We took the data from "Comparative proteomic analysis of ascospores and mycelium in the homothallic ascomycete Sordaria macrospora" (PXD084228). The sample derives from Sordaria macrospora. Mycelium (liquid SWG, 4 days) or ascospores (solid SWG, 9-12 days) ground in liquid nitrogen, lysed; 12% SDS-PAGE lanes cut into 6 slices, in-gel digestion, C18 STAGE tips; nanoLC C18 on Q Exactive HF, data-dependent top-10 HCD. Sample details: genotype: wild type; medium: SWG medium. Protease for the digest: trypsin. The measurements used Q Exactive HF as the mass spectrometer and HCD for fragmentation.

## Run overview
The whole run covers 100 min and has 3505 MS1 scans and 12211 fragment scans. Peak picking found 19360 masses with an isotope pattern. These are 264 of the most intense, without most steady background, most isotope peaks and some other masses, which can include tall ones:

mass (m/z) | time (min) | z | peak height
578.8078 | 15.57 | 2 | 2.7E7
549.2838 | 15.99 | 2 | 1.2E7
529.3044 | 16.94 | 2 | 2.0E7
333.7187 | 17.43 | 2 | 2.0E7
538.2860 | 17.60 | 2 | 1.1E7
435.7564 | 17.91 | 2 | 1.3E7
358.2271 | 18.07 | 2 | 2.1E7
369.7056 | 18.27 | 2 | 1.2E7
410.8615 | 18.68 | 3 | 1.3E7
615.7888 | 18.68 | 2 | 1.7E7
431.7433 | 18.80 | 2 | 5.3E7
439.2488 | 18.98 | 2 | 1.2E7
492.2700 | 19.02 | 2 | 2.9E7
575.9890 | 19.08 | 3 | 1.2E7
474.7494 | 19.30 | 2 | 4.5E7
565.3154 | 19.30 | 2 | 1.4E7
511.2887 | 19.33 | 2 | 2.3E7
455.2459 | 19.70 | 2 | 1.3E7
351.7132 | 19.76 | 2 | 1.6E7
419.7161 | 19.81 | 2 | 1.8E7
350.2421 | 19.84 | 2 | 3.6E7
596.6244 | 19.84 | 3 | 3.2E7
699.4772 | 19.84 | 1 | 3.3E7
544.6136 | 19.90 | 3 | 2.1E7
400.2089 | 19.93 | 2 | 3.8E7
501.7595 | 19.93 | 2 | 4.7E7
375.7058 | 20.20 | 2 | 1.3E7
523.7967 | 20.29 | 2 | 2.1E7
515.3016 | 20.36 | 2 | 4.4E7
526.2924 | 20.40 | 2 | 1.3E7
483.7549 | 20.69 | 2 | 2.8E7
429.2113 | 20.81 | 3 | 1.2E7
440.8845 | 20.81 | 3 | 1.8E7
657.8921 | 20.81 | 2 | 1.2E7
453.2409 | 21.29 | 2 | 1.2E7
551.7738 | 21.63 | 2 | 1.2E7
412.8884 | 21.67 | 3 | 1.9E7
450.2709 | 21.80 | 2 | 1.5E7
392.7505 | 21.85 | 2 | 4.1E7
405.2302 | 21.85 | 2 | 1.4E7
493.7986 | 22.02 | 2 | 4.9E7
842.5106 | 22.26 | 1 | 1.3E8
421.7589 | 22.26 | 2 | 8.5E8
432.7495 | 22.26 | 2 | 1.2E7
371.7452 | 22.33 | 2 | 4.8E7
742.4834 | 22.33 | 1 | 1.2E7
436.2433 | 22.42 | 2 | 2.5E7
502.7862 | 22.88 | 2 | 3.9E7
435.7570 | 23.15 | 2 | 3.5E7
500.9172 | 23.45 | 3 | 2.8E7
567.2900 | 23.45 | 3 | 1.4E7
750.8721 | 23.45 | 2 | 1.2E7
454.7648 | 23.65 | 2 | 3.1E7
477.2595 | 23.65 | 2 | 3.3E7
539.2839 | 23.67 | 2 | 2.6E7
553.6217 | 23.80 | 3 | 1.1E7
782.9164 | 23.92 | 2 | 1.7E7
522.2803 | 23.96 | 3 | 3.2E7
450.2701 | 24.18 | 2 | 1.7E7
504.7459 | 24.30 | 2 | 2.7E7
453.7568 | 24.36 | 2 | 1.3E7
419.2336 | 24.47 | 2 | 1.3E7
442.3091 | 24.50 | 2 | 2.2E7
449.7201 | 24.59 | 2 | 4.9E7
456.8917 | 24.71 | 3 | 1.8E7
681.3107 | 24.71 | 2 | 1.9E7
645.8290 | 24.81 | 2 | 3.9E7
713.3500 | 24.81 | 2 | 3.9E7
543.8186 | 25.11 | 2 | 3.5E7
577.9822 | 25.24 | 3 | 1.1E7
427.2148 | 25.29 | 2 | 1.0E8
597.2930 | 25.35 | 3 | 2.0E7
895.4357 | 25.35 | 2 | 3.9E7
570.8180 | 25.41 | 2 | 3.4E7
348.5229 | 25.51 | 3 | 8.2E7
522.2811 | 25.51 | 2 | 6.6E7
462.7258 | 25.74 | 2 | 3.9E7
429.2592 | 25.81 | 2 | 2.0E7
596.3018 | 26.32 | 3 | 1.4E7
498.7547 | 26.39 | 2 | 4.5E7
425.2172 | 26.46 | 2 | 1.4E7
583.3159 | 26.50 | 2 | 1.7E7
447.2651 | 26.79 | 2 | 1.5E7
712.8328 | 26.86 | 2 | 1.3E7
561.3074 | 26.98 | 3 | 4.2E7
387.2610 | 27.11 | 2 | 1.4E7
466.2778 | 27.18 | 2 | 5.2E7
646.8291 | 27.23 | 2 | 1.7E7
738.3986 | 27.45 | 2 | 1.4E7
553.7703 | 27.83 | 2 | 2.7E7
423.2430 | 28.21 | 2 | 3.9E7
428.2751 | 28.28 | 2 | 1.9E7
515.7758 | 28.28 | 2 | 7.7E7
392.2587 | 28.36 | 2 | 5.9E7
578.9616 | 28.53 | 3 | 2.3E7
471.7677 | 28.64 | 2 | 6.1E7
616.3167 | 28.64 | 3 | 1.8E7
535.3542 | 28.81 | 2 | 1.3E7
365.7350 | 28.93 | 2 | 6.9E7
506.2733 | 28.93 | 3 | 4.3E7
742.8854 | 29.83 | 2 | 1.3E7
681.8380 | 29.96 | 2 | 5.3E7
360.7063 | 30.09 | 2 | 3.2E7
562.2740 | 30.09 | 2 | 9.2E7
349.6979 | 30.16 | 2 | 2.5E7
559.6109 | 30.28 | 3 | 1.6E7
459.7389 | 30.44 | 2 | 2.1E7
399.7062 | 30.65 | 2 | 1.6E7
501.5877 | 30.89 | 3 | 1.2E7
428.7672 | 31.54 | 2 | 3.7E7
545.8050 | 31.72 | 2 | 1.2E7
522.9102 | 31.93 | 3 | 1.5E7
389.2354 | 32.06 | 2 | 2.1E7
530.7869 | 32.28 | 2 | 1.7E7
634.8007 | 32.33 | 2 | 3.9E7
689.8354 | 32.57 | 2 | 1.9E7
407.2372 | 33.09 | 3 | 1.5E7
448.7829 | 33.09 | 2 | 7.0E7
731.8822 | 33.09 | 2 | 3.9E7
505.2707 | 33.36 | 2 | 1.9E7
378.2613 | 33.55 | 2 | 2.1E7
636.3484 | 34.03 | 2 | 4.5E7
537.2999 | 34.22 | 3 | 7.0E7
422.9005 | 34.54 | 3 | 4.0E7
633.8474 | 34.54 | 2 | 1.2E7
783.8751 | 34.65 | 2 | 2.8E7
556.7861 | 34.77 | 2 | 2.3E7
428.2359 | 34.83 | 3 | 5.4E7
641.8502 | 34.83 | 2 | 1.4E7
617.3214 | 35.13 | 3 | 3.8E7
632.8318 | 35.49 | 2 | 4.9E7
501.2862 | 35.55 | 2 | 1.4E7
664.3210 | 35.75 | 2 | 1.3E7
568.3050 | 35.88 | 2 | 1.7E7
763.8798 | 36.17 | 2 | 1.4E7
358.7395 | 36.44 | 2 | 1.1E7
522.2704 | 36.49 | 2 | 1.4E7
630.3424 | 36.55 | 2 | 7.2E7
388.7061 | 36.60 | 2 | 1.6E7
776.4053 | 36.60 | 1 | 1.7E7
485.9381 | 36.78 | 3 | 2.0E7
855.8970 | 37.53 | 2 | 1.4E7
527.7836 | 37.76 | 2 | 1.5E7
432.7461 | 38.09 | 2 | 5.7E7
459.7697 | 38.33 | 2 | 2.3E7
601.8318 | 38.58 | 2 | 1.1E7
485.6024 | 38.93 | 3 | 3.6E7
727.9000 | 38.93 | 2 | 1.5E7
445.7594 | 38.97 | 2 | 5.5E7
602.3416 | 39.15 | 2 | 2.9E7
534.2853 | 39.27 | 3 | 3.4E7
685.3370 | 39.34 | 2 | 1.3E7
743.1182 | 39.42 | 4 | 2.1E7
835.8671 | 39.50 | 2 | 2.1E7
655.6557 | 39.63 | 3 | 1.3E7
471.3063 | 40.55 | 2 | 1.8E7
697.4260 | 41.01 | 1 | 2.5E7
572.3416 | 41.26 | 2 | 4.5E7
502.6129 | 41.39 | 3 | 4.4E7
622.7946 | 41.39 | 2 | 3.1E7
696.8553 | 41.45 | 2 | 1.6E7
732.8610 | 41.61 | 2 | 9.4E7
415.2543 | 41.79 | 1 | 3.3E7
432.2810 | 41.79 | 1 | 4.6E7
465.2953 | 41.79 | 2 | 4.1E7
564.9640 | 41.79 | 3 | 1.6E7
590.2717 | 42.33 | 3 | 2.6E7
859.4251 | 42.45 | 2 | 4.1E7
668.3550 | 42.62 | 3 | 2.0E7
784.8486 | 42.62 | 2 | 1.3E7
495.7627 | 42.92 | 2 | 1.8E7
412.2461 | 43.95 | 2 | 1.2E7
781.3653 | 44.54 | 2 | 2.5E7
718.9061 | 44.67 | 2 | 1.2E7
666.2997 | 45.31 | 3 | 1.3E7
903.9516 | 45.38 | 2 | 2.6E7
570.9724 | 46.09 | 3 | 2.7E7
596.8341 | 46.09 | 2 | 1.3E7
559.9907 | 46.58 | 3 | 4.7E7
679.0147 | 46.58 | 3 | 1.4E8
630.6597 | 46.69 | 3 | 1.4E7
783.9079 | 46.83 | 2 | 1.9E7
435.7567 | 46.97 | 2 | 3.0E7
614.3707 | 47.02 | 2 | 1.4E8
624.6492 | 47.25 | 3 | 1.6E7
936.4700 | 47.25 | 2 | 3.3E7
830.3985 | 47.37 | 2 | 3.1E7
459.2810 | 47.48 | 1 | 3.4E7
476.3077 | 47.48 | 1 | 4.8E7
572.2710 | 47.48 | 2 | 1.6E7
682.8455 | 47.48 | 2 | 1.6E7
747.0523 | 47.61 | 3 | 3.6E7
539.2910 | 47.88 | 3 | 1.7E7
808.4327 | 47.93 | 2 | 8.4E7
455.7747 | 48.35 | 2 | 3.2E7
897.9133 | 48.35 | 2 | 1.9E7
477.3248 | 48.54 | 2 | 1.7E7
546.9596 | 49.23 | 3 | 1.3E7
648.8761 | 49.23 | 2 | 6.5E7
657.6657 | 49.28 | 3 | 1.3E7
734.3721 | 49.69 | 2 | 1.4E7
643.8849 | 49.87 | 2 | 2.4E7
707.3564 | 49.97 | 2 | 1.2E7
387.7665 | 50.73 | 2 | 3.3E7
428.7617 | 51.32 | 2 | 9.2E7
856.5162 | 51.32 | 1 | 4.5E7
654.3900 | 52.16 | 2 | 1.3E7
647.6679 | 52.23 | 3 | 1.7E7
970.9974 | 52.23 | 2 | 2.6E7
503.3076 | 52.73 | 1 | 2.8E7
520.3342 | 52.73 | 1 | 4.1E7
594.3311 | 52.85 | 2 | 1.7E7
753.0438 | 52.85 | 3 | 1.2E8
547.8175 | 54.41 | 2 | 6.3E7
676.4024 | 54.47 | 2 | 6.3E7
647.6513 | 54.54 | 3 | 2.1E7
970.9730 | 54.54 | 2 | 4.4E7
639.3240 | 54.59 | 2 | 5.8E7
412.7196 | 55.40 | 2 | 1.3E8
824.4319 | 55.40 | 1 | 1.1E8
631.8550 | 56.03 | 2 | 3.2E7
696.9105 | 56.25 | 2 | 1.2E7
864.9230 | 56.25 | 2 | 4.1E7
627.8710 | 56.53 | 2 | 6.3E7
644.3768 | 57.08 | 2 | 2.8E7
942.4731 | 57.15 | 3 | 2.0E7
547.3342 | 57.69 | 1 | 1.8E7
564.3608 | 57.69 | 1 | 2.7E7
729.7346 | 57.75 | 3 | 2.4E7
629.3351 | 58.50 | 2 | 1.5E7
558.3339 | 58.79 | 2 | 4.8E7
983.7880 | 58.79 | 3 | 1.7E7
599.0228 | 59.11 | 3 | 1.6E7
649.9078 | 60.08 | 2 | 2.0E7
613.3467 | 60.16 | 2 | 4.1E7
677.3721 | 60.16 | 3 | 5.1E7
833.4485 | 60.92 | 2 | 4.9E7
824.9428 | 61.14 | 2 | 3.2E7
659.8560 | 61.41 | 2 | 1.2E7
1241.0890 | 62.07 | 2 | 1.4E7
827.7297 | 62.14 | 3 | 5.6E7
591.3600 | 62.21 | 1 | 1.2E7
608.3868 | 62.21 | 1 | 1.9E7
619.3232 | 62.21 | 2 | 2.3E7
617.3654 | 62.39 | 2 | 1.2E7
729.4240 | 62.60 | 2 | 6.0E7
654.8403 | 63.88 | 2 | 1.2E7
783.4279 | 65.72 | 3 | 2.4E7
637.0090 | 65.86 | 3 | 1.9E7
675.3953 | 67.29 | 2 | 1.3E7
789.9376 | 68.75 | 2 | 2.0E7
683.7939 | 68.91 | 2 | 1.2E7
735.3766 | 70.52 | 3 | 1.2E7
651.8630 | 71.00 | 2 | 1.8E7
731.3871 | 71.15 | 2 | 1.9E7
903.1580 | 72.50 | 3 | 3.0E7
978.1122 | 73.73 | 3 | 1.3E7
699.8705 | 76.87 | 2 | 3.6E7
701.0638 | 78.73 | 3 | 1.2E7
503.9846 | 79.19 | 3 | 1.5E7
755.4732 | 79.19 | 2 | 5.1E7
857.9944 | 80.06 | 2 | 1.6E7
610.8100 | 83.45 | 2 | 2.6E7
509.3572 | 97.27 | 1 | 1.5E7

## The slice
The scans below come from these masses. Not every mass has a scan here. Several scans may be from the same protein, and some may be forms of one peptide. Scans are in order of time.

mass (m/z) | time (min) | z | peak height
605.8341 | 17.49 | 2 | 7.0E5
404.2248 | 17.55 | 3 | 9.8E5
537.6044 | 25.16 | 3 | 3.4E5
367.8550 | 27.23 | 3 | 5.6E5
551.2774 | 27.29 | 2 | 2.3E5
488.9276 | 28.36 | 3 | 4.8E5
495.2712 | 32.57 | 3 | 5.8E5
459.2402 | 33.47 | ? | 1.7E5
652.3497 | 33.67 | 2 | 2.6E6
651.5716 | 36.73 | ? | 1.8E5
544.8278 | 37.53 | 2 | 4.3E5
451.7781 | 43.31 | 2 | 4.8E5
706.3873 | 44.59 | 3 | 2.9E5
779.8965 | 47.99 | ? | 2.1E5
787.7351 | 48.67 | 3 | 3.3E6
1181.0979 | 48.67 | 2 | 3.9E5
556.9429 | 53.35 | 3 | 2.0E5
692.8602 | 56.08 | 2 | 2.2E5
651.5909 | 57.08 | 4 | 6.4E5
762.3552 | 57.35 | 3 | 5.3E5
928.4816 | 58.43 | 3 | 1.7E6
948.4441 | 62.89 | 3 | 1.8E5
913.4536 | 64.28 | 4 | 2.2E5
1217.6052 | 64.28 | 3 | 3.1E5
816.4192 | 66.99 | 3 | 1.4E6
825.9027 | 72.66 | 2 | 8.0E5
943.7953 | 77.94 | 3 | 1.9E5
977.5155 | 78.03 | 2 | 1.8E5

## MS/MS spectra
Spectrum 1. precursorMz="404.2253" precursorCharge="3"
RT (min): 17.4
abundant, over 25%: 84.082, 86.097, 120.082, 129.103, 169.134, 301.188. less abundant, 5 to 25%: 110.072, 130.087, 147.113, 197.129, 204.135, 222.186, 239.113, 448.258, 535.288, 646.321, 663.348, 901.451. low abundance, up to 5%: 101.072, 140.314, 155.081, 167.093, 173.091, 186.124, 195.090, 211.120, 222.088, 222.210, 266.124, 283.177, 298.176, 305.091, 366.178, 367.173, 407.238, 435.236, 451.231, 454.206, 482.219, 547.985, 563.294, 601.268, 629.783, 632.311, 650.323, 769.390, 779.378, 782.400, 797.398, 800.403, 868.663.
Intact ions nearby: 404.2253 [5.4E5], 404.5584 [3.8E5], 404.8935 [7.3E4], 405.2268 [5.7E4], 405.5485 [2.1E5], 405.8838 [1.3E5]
Peaks accounted for:
147.113,y(1) +K
204.135,y(2) +G
301.188,y(3) +P
448.258,y(4) +F
535.288,y(5) +S
663.348,y(6) +Q
800.403,y(7) +H
901.451,y(8) +T
451.231,y(8)++
129.103,y(1)-H2O
130.087,y(1)-NH3
186.124,y(2)-H2O
283.177,y(3)-H2O
646.321,y(6)-NH3
782.400,y(7)-H2O
155.081,internal-PG
169.134,internal-PV-CO
197.129,internal-PV
211.120,internal-TH-CO
239.113,internal-TH
266.124,internal-HQ
298.176,internal-PVT
367.173,internal-THQ
435.236,internal-PVTH
454.206,internal-THQS
563.294,internal-PVTHQ
650.323,internal-PVTHQS
84.082,imm(K-NH3)
86.097,imm(L/I)
101.072,imm(Q)
110.072,imm(H)
120.082,imm(F)
Top hit: IPVTHQSFPGK (0.99)
From: Oxidoreductase (SMACR_08481, A0A8S8ZJW1)

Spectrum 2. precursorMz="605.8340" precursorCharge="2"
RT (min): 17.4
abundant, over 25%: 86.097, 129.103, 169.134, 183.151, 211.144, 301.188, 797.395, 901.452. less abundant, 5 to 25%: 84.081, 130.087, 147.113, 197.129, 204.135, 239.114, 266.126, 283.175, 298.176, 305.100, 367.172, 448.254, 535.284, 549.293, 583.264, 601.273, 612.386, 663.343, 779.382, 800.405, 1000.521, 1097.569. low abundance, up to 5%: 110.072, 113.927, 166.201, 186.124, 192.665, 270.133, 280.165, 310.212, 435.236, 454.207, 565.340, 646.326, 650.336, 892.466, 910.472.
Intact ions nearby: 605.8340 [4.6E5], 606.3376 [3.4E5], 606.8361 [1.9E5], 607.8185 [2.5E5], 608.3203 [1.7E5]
Same neutral mass as scan 1, at another charge and at about the same time. The peaks in common include scan 1's y(1), y(2), y(3), y(4), y(5), y(6), y(7) and y(8).
Peaks accounted for:
147.113,y(1) +K
204.135,y(2) +G
301.188,y(3) +P
448.254,y(4) +F
535.284,y(5) +S
663.343,y(6) +Q
800.405,y(7) +H
901.452,y(8) +T
1000.521,y(9) +V
1097.569,y(10) +P
549.293,y(10)++
211.144,b(2) +IP
310.212,b(3) +V
910.472,b(8)
129.103,y(1)-H2O
130.087,y(1)-NH3
186.124,y(2)-H2O
283.175,y(3)-H2O
646.326,y(6)-NH3
892.466,b(8)-H2O
183.151,a(2)
169.134,internal-PV-CO
197.129,internal-PV
239.114,internal-TH
266.126,internal-HQ
280.165,internal-PVT-H2O
298.176,internal-PVT
367.172,internal-THQ
435.236,internal-PVTH
454.207,internal-THQS
84.081,imm(K-NH3)
86.097,imm(L/I)
110.072,imm(H)
Top hit: IPVTHQSFPGK (0.99)
From: Oxidoreductase (SMACR_08481, A0A8S8ZJW1)

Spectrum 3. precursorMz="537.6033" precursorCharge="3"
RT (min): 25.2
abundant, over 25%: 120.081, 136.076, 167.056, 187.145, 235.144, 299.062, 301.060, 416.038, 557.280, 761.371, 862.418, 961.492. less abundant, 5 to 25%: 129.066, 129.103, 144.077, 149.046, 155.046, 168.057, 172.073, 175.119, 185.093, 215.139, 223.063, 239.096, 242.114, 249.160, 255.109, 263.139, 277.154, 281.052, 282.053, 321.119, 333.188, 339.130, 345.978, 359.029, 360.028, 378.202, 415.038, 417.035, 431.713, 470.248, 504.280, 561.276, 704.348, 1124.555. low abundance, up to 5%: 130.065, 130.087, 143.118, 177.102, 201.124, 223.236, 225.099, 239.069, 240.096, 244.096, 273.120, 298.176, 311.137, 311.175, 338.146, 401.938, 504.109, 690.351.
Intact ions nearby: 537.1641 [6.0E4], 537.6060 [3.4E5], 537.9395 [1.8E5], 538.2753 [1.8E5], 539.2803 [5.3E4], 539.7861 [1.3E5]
Peaks accounted for:
175.119,y(1) +R
333.188,y(3) +GT
470.248,y(4) +H
557.280,y(5) +S
704.348,y(6) +F
761.371,y(7) +G
862.418,y(8) +T
431.713,y(8)++
961.492,y(9) +V
1124.555,y(10) +Y
172.073,b(2) +NG
273.120,b(3) +T
155.046,b(2)-NH3
255.109,b(3)-H2O
144.077,a(2)
187.145,internal-TL-CO
201.124,internal-VT
215.139,internal-TL
225.099,internal-SH
235.144,internal-YV-CO
249.160,internal-LY-CO
263.139,internal-YV
277.154,internal-LY
378.202,internal-TLY
120.081,imm(F)
136.076,imm(Y)
Top hit: NGTTLYVTGFSHGTR (0.99)
From: RRM domain-containing protein (SMACR_06168, A0A8S8ZZ02)

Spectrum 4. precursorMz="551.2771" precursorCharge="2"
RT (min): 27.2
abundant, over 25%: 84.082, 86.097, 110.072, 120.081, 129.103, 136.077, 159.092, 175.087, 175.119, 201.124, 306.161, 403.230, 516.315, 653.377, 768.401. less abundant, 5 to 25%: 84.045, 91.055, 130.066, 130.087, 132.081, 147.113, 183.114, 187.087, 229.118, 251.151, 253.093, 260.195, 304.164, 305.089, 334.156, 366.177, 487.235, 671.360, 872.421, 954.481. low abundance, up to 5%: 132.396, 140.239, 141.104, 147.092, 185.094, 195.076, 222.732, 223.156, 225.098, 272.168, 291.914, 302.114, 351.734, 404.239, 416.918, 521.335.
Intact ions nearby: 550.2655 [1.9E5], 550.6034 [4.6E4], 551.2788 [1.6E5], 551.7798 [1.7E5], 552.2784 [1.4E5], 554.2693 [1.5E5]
Peaks accounted for:
175.119,y(1) +R
304.164,y(2) +E
403.230,y(3) +V
516.315,y(4) +I
653.377,y(5) +H
768.401,y(6) +D
954.481,y(7) +W
334.156,b(2) +FW
306.161,a(2)
201.124,internal-VE-CO
223.156,internal-HI-CO
225.098,internal-DH-CO
229.118,internal-VE
251.151,internal-HI
253.093,internal-DH
302.114,internal-WD
366.177,internal-DHI
84.045,imm(E-H2O)
86.097,imm(L/I)
110.072,imm(H)
120.081,imm(F)
159.092,imm(W)
Top hit: FWDHIVER (0.99)
From: AB hydrolase-1 domain-containing protein (SMACR_04114, A0A8S8ZHP4)

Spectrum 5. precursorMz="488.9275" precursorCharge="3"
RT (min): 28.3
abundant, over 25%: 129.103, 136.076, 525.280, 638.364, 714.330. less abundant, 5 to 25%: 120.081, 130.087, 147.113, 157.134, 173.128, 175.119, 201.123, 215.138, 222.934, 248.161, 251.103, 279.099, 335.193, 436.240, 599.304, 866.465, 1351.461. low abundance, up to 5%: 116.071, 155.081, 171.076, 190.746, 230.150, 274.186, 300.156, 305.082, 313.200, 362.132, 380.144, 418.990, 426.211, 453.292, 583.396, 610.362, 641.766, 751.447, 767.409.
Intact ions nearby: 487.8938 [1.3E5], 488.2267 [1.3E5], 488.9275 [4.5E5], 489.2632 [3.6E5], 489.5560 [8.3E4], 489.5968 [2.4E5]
Peaks accounted for:
147.113,y(1) +K
248.161,y(2) +T
335.193,y(3) +S
436.240,y(4) +T
599.304,y(5) +Y
300.156,y(5)++
714.330,y(6) +D
313.200,b(3) +VGR
525.280,b(5) +PD
638.364,b(6) +L
751.447,b(7) +L
866.465,b(8) +D
130.087,y(1)-NH3
230.150,y(2)-H2O
116.071,y(2)-NH3++
129.103,a(2)
251.103,internal-DY-CO
279.099,internal-DY
362.132,internal-DYT-H2O
380.144,internal-DYT
426.211,internal-GRPD
136.076,imm(Y)
Top hit: VGRPDLLDYTSTK (0.99)
From: Oxidoreductase (SMACR_08481, A0A8S8ZJW1)

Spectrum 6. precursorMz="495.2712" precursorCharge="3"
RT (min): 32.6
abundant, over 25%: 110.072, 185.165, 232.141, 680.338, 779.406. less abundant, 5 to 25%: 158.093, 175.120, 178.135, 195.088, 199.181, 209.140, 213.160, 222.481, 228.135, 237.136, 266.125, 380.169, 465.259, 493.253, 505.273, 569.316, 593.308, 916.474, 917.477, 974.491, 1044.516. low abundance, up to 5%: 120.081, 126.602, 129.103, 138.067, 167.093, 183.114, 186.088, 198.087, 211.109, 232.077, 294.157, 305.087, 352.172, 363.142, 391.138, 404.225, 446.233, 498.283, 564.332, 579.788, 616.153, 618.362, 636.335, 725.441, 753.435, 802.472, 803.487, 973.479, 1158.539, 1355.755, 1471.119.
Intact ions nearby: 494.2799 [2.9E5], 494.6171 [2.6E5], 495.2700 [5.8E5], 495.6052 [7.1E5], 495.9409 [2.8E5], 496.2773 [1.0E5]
Peaks accounted for:
175.120,y(1) +R
232.141,y(2) +G
446.233,y(4) +VD
593.308,y(5) +F
680.338,y(6) +S
779.406,y(7) +V
916.474,y(8) +H
973.479,y(9) +G
1044.516,y(10) +A
579.788,y(11)++ +N
636.335,y(12)++ +L
213.160,b(2) +VI
569.316,b(11)++
158.093,y(1)-NH3
185.165,a(2)
167.093,internal-GH-CO
186.088,internal-NA
195.088,internal-GH
209.140,internal-HV-CO
228.135,internal-LN
237.136,internal-HV
266.125,internal-AGH
294.157,internal-GHV
380.169,internal-NAGH
110.072,imm(H)
120.081,imm(F)
917.477,y(8) 13C
Top hit: VILNAGHVSFVDGR (0.99)
From: AB hydrolase-1 domain-containing protein (SMACR_04114, A0A8S8ZHP4)
Probably mixed in: RVNQAIALLTTGAR (3+, m/z 495.30): y(4) 404.225, y(5) 505.273, y(6) 618.362, b(7) 753.435

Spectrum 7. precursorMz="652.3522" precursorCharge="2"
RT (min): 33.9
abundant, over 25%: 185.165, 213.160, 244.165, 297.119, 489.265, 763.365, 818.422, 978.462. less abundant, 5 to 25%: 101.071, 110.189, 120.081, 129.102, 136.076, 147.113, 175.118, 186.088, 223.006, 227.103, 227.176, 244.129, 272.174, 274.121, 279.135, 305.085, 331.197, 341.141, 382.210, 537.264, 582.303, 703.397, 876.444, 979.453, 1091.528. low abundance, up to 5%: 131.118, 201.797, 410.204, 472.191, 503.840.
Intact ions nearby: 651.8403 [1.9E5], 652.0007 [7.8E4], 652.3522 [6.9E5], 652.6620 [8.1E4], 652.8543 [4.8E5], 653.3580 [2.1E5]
Peaks accounted for:
147.113,y(1) +K
244.165,y(2) +P
331.197,y(3) +S
489.265,y(5) +SA
703.397,y(7) +TI
818.422,y(8) +D
978.462,y(9) +C[+57.0215]
1091.528,y(10) +I
213.160,b(2) +LV
129.102,y(1)-H2O
537.264,y(10)-H2O++
185.165,a(2)
274.121,internal-IC[+57.0215]
Top hit: LVIC[+57.0215]DTISASPK (0.99)
From: AB hydrolase-1 domain-containing protein (SMACR_04114, A0A8S8ZHP4)

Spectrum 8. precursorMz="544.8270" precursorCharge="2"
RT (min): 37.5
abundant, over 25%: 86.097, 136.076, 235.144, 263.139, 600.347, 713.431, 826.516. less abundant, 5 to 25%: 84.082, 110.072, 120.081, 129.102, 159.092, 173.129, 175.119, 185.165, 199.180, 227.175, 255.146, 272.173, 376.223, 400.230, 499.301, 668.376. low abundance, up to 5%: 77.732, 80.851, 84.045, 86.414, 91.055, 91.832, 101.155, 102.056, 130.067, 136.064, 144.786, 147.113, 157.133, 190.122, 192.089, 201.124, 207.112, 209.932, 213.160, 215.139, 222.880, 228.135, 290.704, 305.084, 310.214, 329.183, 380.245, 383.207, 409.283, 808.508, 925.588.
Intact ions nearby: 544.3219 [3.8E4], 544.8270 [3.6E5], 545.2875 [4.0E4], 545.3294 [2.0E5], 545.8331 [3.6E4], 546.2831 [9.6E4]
Peaks accounted for:
175.119,y(1) +R
272.173,y(2) +P
400.230,y(3) +Q
499.301,y(4) +V
600.347,y(5) +T
713.431,y(6) +L
826.516,y(7) +L
925.588,y(8) +V
263.139,b(2) +YV
376.223,b(3) +L
255.146,y(2)-NH3
383.207,y(3)-NH3
808.508,y(7)-H2O
235.144,a(2)
173.129,internal-TV-CO
185.165,internal-VL-CO
199.180,internal-LL-CO
201.124,internal-TV
213.160,internal-VL
215.139,internal-LT
227.175,internal-LL
228.135,internal-VQ
329.183,internal-TVQ
84.045,imm(Q-NH3)
86.097,imm(L/I)
136.076,imm(Y)
Top hit: YVLLTVQPR (0.99)
From: Nudix hydrolase domain-containing protein (SMACR_01239, A0A8S8ZHK3)

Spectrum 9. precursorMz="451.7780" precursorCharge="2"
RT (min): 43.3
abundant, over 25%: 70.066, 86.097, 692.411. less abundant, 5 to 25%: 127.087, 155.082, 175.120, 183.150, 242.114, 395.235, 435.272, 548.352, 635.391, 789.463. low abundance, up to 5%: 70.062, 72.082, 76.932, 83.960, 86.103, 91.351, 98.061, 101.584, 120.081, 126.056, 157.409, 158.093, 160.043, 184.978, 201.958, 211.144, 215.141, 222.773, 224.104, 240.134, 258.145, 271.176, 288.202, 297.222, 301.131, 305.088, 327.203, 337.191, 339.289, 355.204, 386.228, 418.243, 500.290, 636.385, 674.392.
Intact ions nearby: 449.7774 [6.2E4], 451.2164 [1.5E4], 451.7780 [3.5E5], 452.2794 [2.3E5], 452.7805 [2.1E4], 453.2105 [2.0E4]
Peaks accounted for:
175.120,y(1) +R
288.202,y(2) +L
435.272,y(3) +F
548.352,y(4) +I
635.391,y(5) +S
692.411,y(6) +G
789.463,y(7) +P
395.235,y(7)++
211.144,b(2) +LP
355.204,b(4) +GS
158.093,y(1)-NH3
271.176,y(2)-NH3
418.243,y(3)-NH3
674.392,y(6)-H2O
386.228,y(7)-H2O++
337.191,b(4)-H2O
183.150,a(2)
327.203,a(4)
127.087,internal-PG-CO
155.082,internal-PG
224.104,internal-PGS-H2O
240.134,internal-GSI-H2O
242.114,internal-PGS
258.145,internal-GSI
70.066,imm(P)
86.097,imm(L/I)
120.081,imm(F)
Top hit: LPGSIFLR (0.99)
From: Nudix hydrolase domain-containing protein (SMACR_01239, A0A8S8ZHK3)

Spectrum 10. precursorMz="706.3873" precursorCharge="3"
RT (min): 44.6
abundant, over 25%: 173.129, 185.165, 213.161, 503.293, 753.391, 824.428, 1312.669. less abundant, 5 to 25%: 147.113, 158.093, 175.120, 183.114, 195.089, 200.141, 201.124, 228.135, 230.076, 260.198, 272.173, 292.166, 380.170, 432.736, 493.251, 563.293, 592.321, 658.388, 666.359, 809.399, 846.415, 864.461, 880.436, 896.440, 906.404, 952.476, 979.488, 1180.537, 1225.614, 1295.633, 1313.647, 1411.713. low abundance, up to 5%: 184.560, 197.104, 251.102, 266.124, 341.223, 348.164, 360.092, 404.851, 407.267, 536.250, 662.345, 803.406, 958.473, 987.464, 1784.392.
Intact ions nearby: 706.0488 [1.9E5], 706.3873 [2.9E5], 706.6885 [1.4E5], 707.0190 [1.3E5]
Peaks accounted for:
147.113,y(1) +K
260.198,y(2) +L
407.267,y(3) +F
864.461,y(7)
432.736,y(7)++
979.488,y(8) +D
1225.614,y(10) +FV
1312.669,y(11) +S
1411.713,y(12) +V
803.406,y(14)++ +GH
213.161,b(2) +VI
1295.633,y(11)-NH3
185.165,a(2)
266.124,internal-AGH
380.170,internal-NAGH
Top hit: VILNAGHVSFVDGREDFLK as its M+1 isotope (0.70); else VILN[+0.9840]AGHVSFVDGREDFLK (0.15)
The extra dalton could be deamidation or an isotope peak.
From: AB hydrolase-1 domain-containing protein (SMACR_04114, A0A8S8ZHP4)

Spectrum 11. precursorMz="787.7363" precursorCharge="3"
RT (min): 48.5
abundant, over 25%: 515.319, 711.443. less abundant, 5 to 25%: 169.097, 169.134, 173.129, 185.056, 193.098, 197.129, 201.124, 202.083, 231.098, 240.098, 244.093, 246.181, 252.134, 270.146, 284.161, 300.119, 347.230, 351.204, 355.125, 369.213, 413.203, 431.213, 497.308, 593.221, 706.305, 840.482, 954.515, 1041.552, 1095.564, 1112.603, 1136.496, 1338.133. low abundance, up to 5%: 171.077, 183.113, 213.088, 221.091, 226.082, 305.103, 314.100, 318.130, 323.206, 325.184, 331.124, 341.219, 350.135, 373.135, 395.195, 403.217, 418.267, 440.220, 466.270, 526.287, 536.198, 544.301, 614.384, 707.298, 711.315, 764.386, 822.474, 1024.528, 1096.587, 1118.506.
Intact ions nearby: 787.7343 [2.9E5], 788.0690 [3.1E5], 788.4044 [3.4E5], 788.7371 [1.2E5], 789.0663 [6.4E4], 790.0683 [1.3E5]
Peaks accounted for:
246.181,y(2) +VK
347.230,y(3) +T
418.267,y(4) +A
515.319,y(5) +P
614.384,y(6) +V
711.443,y(7) +P
840.482,y(8) +E
954.515,y(9) +N
1041.552,y(10) +S
1112.603,y(11) +A
201.124,b(2) +LS
431.213,b(4) +TE
544.301,b(5) +I
764.386,b(7) +GY
1136.496,b(10) +EQD
497.308,y(5)-H2O
822.474,y(8)-H2O
1024.528,y(10)-NH3
1095.564,y(11)-NH3
183.113,b(2)-H2O
284.161,b(3)-H2O
413.203,b(4)-H2O
526.287,b(5)-H2O
1118.506,b(10)-H2O
173.129,a(2)
403.217,a(4)
169.097,internal-PA
169.134,internal-PV-CO
193.098,internal-GY-CO
197.129,internal-PV
202.083,internal-SN
213.088,internal-TE-H2O
221.091,internal-GY
231.098,internal-TE
244.093,internal-QD
252.134,internal-PAT-H2O
270.146,internal-PAT
300.119,internal-STE-H2O
318.130,internal-STE
331.124,internal-SNE
350.135,internal-GYE
355.125,internal-EQD-H2O
369.213,internal-VPAT
373.135,internal-EQD
466.270,internal-PVPAT
536.198,internal-YEQD
Top hit: LSTEIGYEQDIASNEPVPATVK (0.99)
From: Mitochondrial acidic protein MAM33 (SMACR_06428, A0A8S8ZDT6)

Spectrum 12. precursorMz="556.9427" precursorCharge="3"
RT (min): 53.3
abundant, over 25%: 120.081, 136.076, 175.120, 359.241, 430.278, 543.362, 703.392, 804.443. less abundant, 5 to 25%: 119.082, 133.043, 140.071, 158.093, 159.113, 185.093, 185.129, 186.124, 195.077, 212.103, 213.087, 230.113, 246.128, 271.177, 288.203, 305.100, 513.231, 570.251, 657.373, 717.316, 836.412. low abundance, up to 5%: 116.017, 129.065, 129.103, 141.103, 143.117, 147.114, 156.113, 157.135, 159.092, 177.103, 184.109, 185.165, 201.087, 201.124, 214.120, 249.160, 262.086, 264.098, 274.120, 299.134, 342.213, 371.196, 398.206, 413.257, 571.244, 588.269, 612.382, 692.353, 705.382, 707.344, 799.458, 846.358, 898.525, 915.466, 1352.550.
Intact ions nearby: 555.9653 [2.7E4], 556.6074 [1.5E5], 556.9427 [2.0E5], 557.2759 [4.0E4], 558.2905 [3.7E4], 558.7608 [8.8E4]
Peaks accounted for:
175.120,y(1) +R
288.203,y(2) +L
359.241,y(3) +A
430.278,y(4) +A
543.362,y(5) +I
703.392,y(6) +C[+57.0215]
804.443,y(7) +T
230.113,b(2) +QT
588.269,b(6)
158.093,y(1)-NH3
271.177,y(2)-NH3
342.213,y(3)-NH3
413.257,y(4)-NH3
915.466,y(8)-H2O
212.103,b(2)-H2O
213.087,b(2)-NH3
299.134,b(3)-H2O
398.206,b(4)-H2O
513.231,b(5)-H2O
570.251,b(6)-H2O
571.244,b(6)-NH3
717.316,b(7)-H2O
846.358,b(8)-H2O
157.135,internal-IA-CO
185.129,internal-IA
262.086,internal-TC[+57.0215]
120.081,imm(F)
133.043,imm(C(cam))
Top hit: QTSVDGFETC[+57.0215]IAALR as its M+1 isotope (0.99)
From: AB hydrolase-1 domain-containing protein (SMACR_04114, A0A8S8ZHP4)

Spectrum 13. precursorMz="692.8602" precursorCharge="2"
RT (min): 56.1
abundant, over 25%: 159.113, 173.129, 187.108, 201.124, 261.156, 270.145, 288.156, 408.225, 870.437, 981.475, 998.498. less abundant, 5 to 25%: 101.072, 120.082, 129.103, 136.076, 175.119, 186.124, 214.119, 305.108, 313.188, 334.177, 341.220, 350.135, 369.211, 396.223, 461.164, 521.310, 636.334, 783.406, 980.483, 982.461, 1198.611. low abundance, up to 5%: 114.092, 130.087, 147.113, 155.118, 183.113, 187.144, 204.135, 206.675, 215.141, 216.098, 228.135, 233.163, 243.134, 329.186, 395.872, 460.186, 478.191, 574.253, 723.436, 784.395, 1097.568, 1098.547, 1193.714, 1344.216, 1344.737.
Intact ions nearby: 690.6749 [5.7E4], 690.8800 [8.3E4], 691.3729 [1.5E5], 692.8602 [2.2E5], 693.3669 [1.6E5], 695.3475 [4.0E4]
Peaks accounted for:
147.113,y(1) +K
204.135,y(2) +G
261.156,y(3) +G
408.225,y(4) +F
521.310,y(5) +L
636.334,y(6) +D
783.406,y(7) +F
870.437,y(8) +S
998.498,y(9) +Q
1097.568,y(10) +V
1198.611,y(11) +T
187.108,b(2) +SV
288.156,b(3) +T
129.103,y(1)-H2O
130.087,y(1)-NH3
186.124,y(2)-H2O
980.483,y(9)-H2O
981.475,y(9)-NH3
270.145,b(3)-H2O
369.211,b(4)-H2O
159.113,a(2)
173.129,internal-VT-CO
183.113,internal-VT-H2O
201.124,internal-VT
216.098,internal-QS
228.135,internal-VQ
350.135,internal-SFD
101.072,imm(Q)
120.082,imm(F)
Top hit: SVTVQSFDLFGGK (0.99)
From: Nudix hydrolase domain-containing protein (SMACR_01239, A0A8S8ZHK3)

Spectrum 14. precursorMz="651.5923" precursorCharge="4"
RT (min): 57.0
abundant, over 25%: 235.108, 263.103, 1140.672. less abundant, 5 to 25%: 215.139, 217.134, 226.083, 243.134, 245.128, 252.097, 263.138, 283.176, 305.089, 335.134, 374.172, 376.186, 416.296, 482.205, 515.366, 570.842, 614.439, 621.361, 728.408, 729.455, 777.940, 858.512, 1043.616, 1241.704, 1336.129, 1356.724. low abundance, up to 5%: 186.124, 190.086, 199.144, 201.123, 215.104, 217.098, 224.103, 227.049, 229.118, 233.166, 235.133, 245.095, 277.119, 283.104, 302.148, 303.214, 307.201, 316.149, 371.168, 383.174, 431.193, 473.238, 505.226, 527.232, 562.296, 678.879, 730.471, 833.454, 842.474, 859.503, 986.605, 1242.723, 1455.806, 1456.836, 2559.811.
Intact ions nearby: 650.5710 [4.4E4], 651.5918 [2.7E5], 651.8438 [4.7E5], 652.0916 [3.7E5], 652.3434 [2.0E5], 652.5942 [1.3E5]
Peaks accounted for:
303.214,y(2) +KR
416.296,y(3) +L
515.366,y(4) +V
614.439,y(5) +V
729.455,y(6) +D
858.512,y(7) +E
986.605,y(8) +K
1043.616,y(9) +G
1140.672,y(10) +P
570.842,y(10)++
1241.704,y(11) +T
621.361,y(11)++
1356.724,y(12) +D
678.879,y(12)++
1455.806,y(13) +V
728.408,y(13)++
777.940,y(14)++ +V
842.474,y(15)++ +E
263.103,b(2) +DF
376.186,b(3) +L
505.226,b(4) +E
833.454,y(15)-H2O++
245.095,b(2)-H2O
235.108,a(2)
186.124,internal-GK
199.144,internal-VV
201.123,internal-EV-CO
215.104,internal-VD
215.139,internal-LE-CO
217.134,internal-PF-CO
229.118,internal-EV
243.134,internal-LE
245.128,internal-PF
277.119,internal-FE
283.176,internal-PGK
302.148,internal-GPF
316.149,internal-VDT
374.172,internal-PFE
431.193,internal-GPFE
473.238,internal-PFEV
Top hit: DFLENGPFEVVDTPGKEDVVLKR (0.99)
From: Mitochondrial acidic protein MAM33 (SMACR_06428, A0A8S8ZDT6)

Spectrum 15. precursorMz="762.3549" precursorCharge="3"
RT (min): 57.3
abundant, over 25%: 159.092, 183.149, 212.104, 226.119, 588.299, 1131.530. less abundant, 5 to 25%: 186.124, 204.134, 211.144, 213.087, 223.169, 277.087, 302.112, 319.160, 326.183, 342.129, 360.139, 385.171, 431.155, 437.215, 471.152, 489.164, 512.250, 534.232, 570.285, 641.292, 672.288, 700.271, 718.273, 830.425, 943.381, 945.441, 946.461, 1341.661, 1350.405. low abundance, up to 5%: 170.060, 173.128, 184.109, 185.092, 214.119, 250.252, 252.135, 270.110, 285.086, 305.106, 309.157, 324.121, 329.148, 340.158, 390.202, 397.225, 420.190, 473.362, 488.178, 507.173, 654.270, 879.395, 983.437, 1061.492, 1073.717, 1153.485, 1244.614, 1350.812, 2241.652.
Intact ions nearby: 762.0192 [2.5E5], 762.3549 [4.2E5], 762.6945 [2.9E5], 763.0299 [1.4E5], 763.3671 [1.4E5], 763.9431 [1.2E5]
Peaks accounted for:
204.134,y(2) +GK
319.160,y(3) +D
390.202,y(4) +A
588.299,y(6) +PT
830.425,y(8) +EI
945.441,y(9) +D
1131.530,y(10) +W
1244.614,y(11) +L
1341.661,y(12) +P
360.139,b(3) +ETE
507.173,b(4) +M[+15.9949]
718.273,b(6) +PN
943.381,b(8) +PQ
186.124,y(2)-H2O
570.285,y(6)-H2O
213.087,b(2)-H2O
342.129,b(3)-H2O
489.164,b(4)-H2O
654.270,b(6)-CH4SO
183.149,internal-PL-CO
184.109,internal-PN-CO
211.144,internal-PL
212.104,internal-PN
226.119,internal-PQ
277.087,internal-EM[+15.9949]
302.112,internal-WD
309.157,internal-PNP
385.171,internal-PTAD
397.225,internal-PLW
431.155,internal-WDE
437.215,internal-PNPQ
488.178,internal-EM[+15.9949]PN
512.250,internal-PLWD
641.292,internal-PLWDE
159.092,imm(W)
Top hit: ETEM[+15.9949]PNPQPLWDEIPTADGK as its M+1 isotope (0.99)
From: Oxidoreductase (SMACR_08481, A0A8S8ZJW1)

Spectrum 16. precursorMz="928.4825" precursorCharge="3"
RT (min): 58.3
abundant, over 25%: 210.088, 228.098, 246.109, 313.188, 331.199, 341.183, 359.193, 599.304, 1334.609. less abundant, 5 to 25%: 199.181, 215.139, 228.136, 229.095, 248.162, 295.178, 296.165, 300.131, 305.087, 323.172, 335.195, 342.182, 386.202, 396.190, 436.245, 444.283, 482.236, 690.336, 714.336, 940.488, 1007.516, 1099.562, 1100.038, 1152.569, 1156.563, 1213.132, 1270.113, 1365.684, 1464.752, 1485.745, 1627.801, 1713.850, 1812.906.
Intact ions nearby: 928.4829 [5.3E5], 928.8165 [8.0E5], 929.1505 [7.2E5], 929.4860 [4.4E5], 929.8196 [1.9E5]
Against scan 5, the neutral mass is about 1318.66 Da heavier. Shared peaks include that scan's y(2), y(3), y(4), y(5) and y(6).
Peaks accounted for:
248.162,y(2) +TK
335.195,y(3) +S
436.245,y(4) +T
599.304,y(5) +Y
714.336,y(6) +D
940.488,y(8) +LL
1152.569,y(10) +PD
1365.684,y(12) +GR
1464.752,y(13) +V
1627.801,y(14) +Y
1812.906,y(16) +NA
1099.562,y(20)++
1156.563,y(21)++ +N
1213.132,y(22)++ +I
246.109,b(3) +GST
359.193,b(4) +I
228.098,b(3)-H2O
341.183,b(4)-H2O
331.199,a(4)
215.139,internal-TI
228.136,internal-IN
229.095,internal-NN
300.131,internal-NNA
386.202,internal-NASI
Top hit: GSTIINNASINAYVGRPDLLDYTSTK (0.99)
From: Oxidoreductase (SMACR_08481, A0A8S8ZJW1)

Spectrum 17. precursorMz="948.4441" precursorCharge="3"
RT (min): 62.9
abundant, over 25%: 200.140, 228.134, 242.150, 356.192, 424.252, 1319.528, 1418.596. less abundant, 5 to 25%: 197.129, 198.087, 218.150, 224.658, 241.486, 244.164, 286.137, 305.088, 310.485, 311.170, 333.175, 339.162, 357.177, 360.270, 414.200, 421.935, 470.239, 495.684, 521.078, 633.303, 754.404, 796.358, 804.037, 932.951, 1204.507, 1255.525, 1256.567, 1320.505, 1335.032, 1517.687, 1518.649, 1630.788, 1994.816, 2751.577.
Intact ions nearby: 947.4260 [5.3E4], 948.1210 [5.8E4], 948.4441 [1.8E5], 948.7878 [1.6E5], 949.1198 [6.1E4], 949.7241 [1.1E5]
Peaks accounted for:
218.150,y(2) +AK
333.175,y(3) +D
470.239,y(4) +H
633.303,y(5) +Y
796.358,y(6) +Y
1204.507,y(9) +NM[+15.9949]F
1319.528,y(10) +D
1418.596,y(11) +V
1517.687,y(12) +V
1630.788,y(13) +I
242.150,b(3) +GAL
356.192,b(4) +N
754.404,b(8)
200.140,y(2)-H2O
339.162,b(4)-NH3
228.134,internal-LN
286.137,internal-DAV
357.177,internal-DAVA
414.200,internal-NIDA
Top hit: GALNIDAVAQ[+0.9840]DGSIVVDNM[+15.9949]FYYHDAK (0.35); else GALNIDAVAQDGSIVVDNM[+15.9949]FYYHDAK as its M+1 isotope (0.30); else GALN[+0.9840]IDAVAQDGSIVVDNM[+15.9949]FYYHDAK (0.20)
The extra dalton could be deamidation or an isotope peak.
From: Mitochondrial acidic protein MAM33 (SMACR_06428, A0A8S8ZDT6)

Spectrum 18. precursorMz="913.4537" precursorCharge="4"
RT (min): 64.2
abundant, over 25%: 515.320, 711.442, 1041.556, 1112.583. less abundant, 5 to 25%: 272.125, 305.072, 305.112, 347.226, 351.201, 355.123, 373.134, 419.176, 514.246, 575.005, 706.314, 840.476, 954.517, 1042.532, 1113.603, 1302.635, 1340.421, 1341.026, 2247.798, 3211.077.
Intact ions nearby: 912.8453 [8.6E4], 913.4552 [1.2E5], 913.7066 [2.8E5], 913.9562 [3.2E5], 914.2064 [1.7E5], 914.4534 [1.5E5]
Relative to scan 11, the neutral mass is about 1289.60 Da heavier. Recurring here: scan 11's y(3), y(5), y(7), y(8), y(9), y(10) and y(11).
Peaks accounted for:
347.226,y(3) +TVK
515.320,y(5) +PA
711.442,y(7) +PV
840.476,y(8) +E
954.517,y(9) +N
1041.556,y(10) +S
1112.583,y(11) +A
1302.635,y(24)++
419.176,b(4)
272.125,b(3)-H2O
514.246,b(5)-H2O
355.123,internal-EQD-H2O
373.134,internal-EQD
Top hit: STTEIDAELSDKLSTEIGYEQDIASNEPVPATVK (0.90)
From: Mitochondrial acidic protein MAM33 (SMACR_06428, A0A8S8ZDT6)

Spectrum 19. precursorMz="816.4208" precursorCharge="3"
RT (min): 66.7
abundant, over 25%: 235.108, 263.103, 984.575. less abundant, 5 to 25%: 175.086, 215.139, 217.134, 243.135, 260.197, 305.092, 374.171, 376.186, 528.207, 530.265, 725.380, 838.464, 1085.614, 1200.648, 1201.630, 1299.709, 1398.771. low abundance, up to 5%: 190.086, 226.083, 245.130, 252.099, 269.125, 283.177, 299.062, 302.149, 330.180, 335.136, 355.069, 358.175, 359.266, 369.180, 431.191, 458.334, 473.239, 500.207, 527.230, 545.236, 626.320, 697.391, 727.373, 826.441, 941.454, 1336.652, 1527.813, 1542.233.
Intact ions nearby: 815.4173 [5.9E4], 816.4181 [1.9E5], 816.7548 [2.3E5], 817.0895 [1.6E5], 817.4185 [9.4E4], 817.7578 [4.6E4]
Compared with scan 14, this peptide measures about 156.10 Da lighter. Recurring here: that scan's b(2) and b(3). Shifted by that mass: that scan's y(3) to 260.197 (y(2) here), y(4) to 359.266 (y(3) here), y(5) to 458.334 (y(4) here), y(10) to 984.575 (y(9) here), y(11) to 1085.614 (y(10) here).
Peaks accounted for:
260.197,y(2) +LK
359.266,y(3) +V
458.334,y(4) +V
984.575,y(9)
1085.614,y(10) +T
1200.648,y(11) +D
1299.709,y(12) +V
1398.771,y(13) +V
1527.813,y(14) +E
263.103,b(2) +DF
376.186,b(3) +L
358.175,b(3)-H2O
235.108,a(2)
215.139,internal-LE-CO
217.134,internal-PF-CO
243.135,internal-LE
245.130,internal-PF
269.125,internal-NGP
283.177,internal-PGK
302.149,internal-GPF
374.171,internal-PFE
431.191,internal-GPFE
473.239,internal-PFEV
Top hit: DFLENGPFEVVDTPGKEDVVLK (0.99)
From: Mitochondrial acidic protein MAM33 (SMACR_06428, A0A8S8ZDT6)

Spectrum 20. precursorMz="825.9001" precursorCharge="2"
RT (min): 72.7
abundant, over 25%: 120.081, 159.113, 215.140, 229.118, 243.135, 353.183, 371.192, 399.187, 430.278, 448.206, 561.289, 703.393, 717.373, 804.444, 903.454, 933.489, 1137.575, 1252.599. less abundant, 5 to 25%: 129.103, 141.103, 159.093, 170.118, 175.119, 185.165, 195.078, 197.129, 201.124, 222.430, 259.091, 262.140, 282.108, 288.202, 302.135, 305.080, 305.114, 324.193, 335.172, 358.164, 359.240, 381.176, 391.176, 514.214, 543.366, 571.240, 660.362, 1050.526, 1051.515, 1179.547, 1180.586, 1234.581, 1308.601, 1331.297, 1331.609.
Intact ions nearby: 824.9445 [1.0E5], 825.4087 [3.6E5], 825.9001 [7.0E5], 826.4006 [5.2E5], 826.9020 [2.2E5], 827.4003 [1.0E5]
Peaks accounted for:
175.119,y(1) +R
288.202,y(2) +L
359.240,y(3) +A
430.278,y(4) +A
543.366,y(5) +I
703.393,y(6) +C[+57.0215]
804.444,y(7) +T
933.489,y(8) +E
1137.575,y(10) +GF
1252.599,y(11) +D
399.187,b(4)
514.214,b(5) +D
571.240,b(6) +G
1234.581,y(11)-H2O
195.078,b(2)-H2O
282.108,b(3)-H2O
381.176,b(4)-H2O
371.192,a(4)
302.135,internal-SVD
120.081,imm(F)
Top hit: [-17.0265]-QTSVDGFETC[+57.0215]IAALR (0.99)
From: AB hydrolase-1 domain-containing protein (SMACR_04114, A0A8S8ZHP4)

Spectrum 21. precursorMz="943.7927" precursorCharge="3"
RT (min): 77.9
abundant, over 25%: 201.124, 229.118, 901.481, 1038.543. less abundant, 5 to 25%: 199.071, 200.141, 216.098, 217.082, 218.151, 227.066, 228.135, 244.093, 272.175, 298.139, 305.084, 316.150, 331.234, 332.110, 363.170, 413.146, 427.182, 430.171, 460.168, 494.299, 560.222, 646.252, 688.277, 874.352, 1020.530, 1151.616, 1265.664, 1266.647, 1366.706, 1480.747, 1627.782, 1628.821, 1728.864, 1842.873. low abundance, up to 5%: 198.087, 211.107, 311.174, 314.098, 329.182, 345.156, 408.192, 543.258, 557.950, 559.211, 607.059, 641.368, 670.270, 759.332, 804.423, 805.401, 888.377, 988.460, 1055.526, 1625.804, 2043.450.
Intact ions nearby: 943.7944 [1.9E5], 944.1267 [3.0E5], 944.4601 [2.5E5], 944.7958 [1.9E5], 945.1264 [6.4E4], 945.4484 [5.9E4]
Peaks accounted for:
218.151,y(2) +AK
331.234,y(3) +L
494.299,y(4) +Y
641.368,y(5) +F
804.423,y(6) +Y
901.481,y(7) +P
1038.543,y(8) +H
1151.616,y(9) +I
1265.664,y(10) +N
1366.706,y(11) +T
1480.747,y(12) +N
1728.864,y(14) +TF
229.118,b(2) +DL
316.150,b(3) +S
560.222,b(5) +ED
688.277,b(6) +Q
874.352,b(7) +W
200.141,y(2)-H2O
805.401,y(13)-H2O++
211.107,b(2)-H2O
298.139,b(3)-H2O
427.182,b(4)-H2O
670.270,b(6)-H2O
201.124,a(2)
198.087,internal-NT-H2O
199.071,internal-SE-H2O
216.098,internal-NT
217.082,internal-SE
228.135,internal-IN
244.093,internal-DQ
311.174,internal-INT-H2O
314.098,internal-SED-H2O
329.182,internal-INT
332.110,internal-SED
408.192,internal-PYF
430.171,internal-DQW
460.168,internal-SEDQ
543.258,internal-DQWI
559.211,internal-EDQW
Top hit: DLSEDQWINTFNTNIHPYFYLAK (0.99)
From: Oxidoreductase (SMACR_08481, A0A8S8ZJW1)

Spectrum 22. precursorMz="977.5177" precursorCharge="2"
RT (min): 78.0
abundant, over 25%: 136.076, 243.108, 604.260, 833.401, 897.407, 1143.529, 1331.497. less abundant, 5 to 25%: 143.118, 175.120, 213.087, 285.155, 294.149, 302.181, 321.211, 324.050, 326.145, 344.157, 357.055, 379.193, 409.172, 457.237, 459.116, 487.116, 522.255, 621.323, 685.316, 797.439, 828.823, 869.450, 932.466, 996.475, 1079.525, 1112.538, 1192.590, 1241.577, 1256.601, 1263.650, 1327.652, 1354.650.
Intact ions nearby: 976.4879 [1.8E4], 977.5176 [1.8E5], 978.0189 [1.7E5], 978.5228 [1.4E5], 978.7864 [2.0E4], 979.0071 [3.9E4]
Peaks accounted for:
294.149,y(2) +M[+15.9949]K
409.172,y(3) +D
522.255,y(4) +L
685.316,y(5) +Y
897.407,y(7) +PD
996.475,y(8) +V
1143.529,y(9) +F
1256.601,y(10) +L
1327.652,y(11) +A
285.155,b(3) +GIN
621.323,y(5)-CH4SO
833.401,y(7)-CH4SO
932.466,y(8)-CH4SO
1263.650,y(11)-CH4SO
143.118,a(2)
213.087,internal-PD
243.108,internal-NQ
457.237,internal-INQT
604.260,internal-PDYLD
136.076,imm(Y)
Top hit: GINQTLALFVPDYLDM[+15.9949]K (0.90)
From: Mitochondrial acidic protein MAM33 (SMACR_06428, A0A8S8ZDT6)

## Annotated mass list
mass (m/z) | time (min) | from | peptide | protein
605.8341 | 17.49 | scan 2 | IPVTHQSFPGK | Oxidoreductase (A0A8S8ZJW1)
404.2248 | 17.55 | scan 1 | IPVTHQSFPGK | Oxidoreductase (A0A8S8ZJW1)
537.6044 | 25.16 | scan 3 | NGTTLYVTGFSHGTR | RRM domain-containing protein (A0A8S8ZZ02)
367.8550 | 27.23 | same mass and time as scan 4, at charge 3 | FWDHIVER | AB hydrolase-1 domain-containing protein (A0A8S8ZHP4)
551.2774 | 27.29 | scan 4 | FWDHIVER | AB hydrolase-1 domain-containing protein (A0A8S8ZHP4)
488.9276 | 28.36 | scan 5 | VGRPDLLDYTSTK | Oxidoreductase (A0A8S8ZJW1)
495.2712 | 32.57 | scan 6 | VILNAGHVSFVDGR | AB hydrolase-1 domain-containing protein (A0A8S8ZHP4)
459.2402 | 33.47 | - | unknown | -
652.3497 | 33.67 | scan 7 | LVIC[+57.0215]DTISASPK | AB hydrolase-1 domain-containing protein (A0A8S8ZHP4)
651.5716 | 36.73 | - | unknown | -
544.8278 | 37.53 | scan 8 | YVLLTVQPR | Nudix hydrolase domain-containing protein (A0A8S8ZHK3)
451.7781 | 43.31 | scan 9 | LPGSIFLR | Nudix hydrolase domain-containing protein (A0A8S8ZHK3)
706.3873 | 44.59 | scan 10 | VILNAGHVSFVDGREDFLK as its M+1 isotope (uncertain) | AB hydrolase-1 domain-containing protein (A0A8S8ZHP4)
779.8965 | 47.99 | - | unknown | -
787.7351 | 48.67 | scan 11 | LSTEIGYEQDIASNEPVPATVK | Mitochondrial acidic protein MAM33 (A0A8S8ZDT6)
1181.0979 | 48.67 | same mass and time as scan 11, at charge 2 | LSTEIGYEQDIASNEPVPATVK | Mitochondrial acidic protein MAM33 (A0A8S8ZDT6)
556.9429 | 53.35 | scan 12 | QTSVDGFETC[+57.0215]IAALR as its M+1 isotope | AB hydrolase-1 domain-containing protein (A0A8S8ZHP4)
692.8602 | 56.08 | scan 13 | SVTVQSFDLFGGK | Nudix hydrolase domain-containing protein (A0A8S8ZHK3)
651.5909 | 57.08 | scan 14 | DFLENGPFEVVDTPGKEDVVLKR | Mitochondrial acidic protein MAM33 (A0A8S8ZDT6)
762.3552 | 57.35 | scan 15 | ETEM[+15.9949]PNPQPLWDEIPTADGK as its M+1 isotope | Oxidoreductase (A0A8S8ZJW1)
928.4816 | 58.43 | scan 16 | GSTIINNASINAYVGRPDLLDYTSTK | Oxidoreductase (A0A8S8ZJW1)
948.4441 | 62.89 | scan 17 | GALNIDAVAQ[+0.9840]DGSIVVDNM[+15.9949]FYYHDAK (uncertain) | Mitochondrial acidic protein MAM33 (A0A8S8ZDT6)
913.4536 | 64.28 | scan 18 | STTEIDAELSDKLSTEIGYEQDIASNEPVPATVK | Mitochondrial acidic protein MAM33 (A0A8S8ZDT6)
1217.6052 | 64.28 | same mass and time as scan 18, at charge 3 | STTEIDAELSDKLSTEIGYEQDIASNEPVPATVK | Mitochondrial acidic protein MAM33 (A0A8S8ZDT6)
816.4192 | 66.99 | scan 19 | DFLENGPFEVVDTPGKEDVVLK | Mitochondrial acidic protein MAM33 (A0A8S8ZDT6)
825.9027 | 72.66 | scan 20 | [-17.0265]-QTSVDGFETC[+57.0215]IAALR | AB hydrolase-1 domain-containing protein (A0A8S8ZHP4)
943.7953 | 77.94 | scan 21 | DLSEDQWINTFNTNIHPYFYLAK | Oxidoreductase (A0A8S8ZJW1)
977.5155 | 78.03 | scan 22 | GINQTLALFVPDYLDM[+15.9949]K | Mitochondrial acidic protein MAM33 (A0A8S8ZDT6)

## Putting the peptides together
- Scans 1, 2, 5, 15, 16 and 21: 5 peptides of Oxidoreductase (SMACR_08481, A0A8S8ZJW1). These scans cover residues 13-43, 154-176 and 185-210 of its 300 residues.
- Scans 4, 6, 7, 10, 12 and 20: 5 peptides of AB hydrolase-1 domain-containing protein (SMACR_04114, A0A8S8ZHP4). These scans cover residues 39-46, 137-148, 202-216 and 268-286 of its 295 residues.
- Scans 8, 9 and 13: 3 peptides of Nudix hydrolase domain-containing protein (SMACR_01239, A0A8S8ZHK3). These scans cover residues 115-127, 146-153 and 176-184 of its 332 residues.
- Scans 11, 14, 17, 18, 19 and 22: 6 peptides of Mitochondrial acidic protein MAM33 (SMACR_06428, A0A8S8ZDT6). These scans cover residues 55-111, 173-198 and 239-255 of its 274 residues.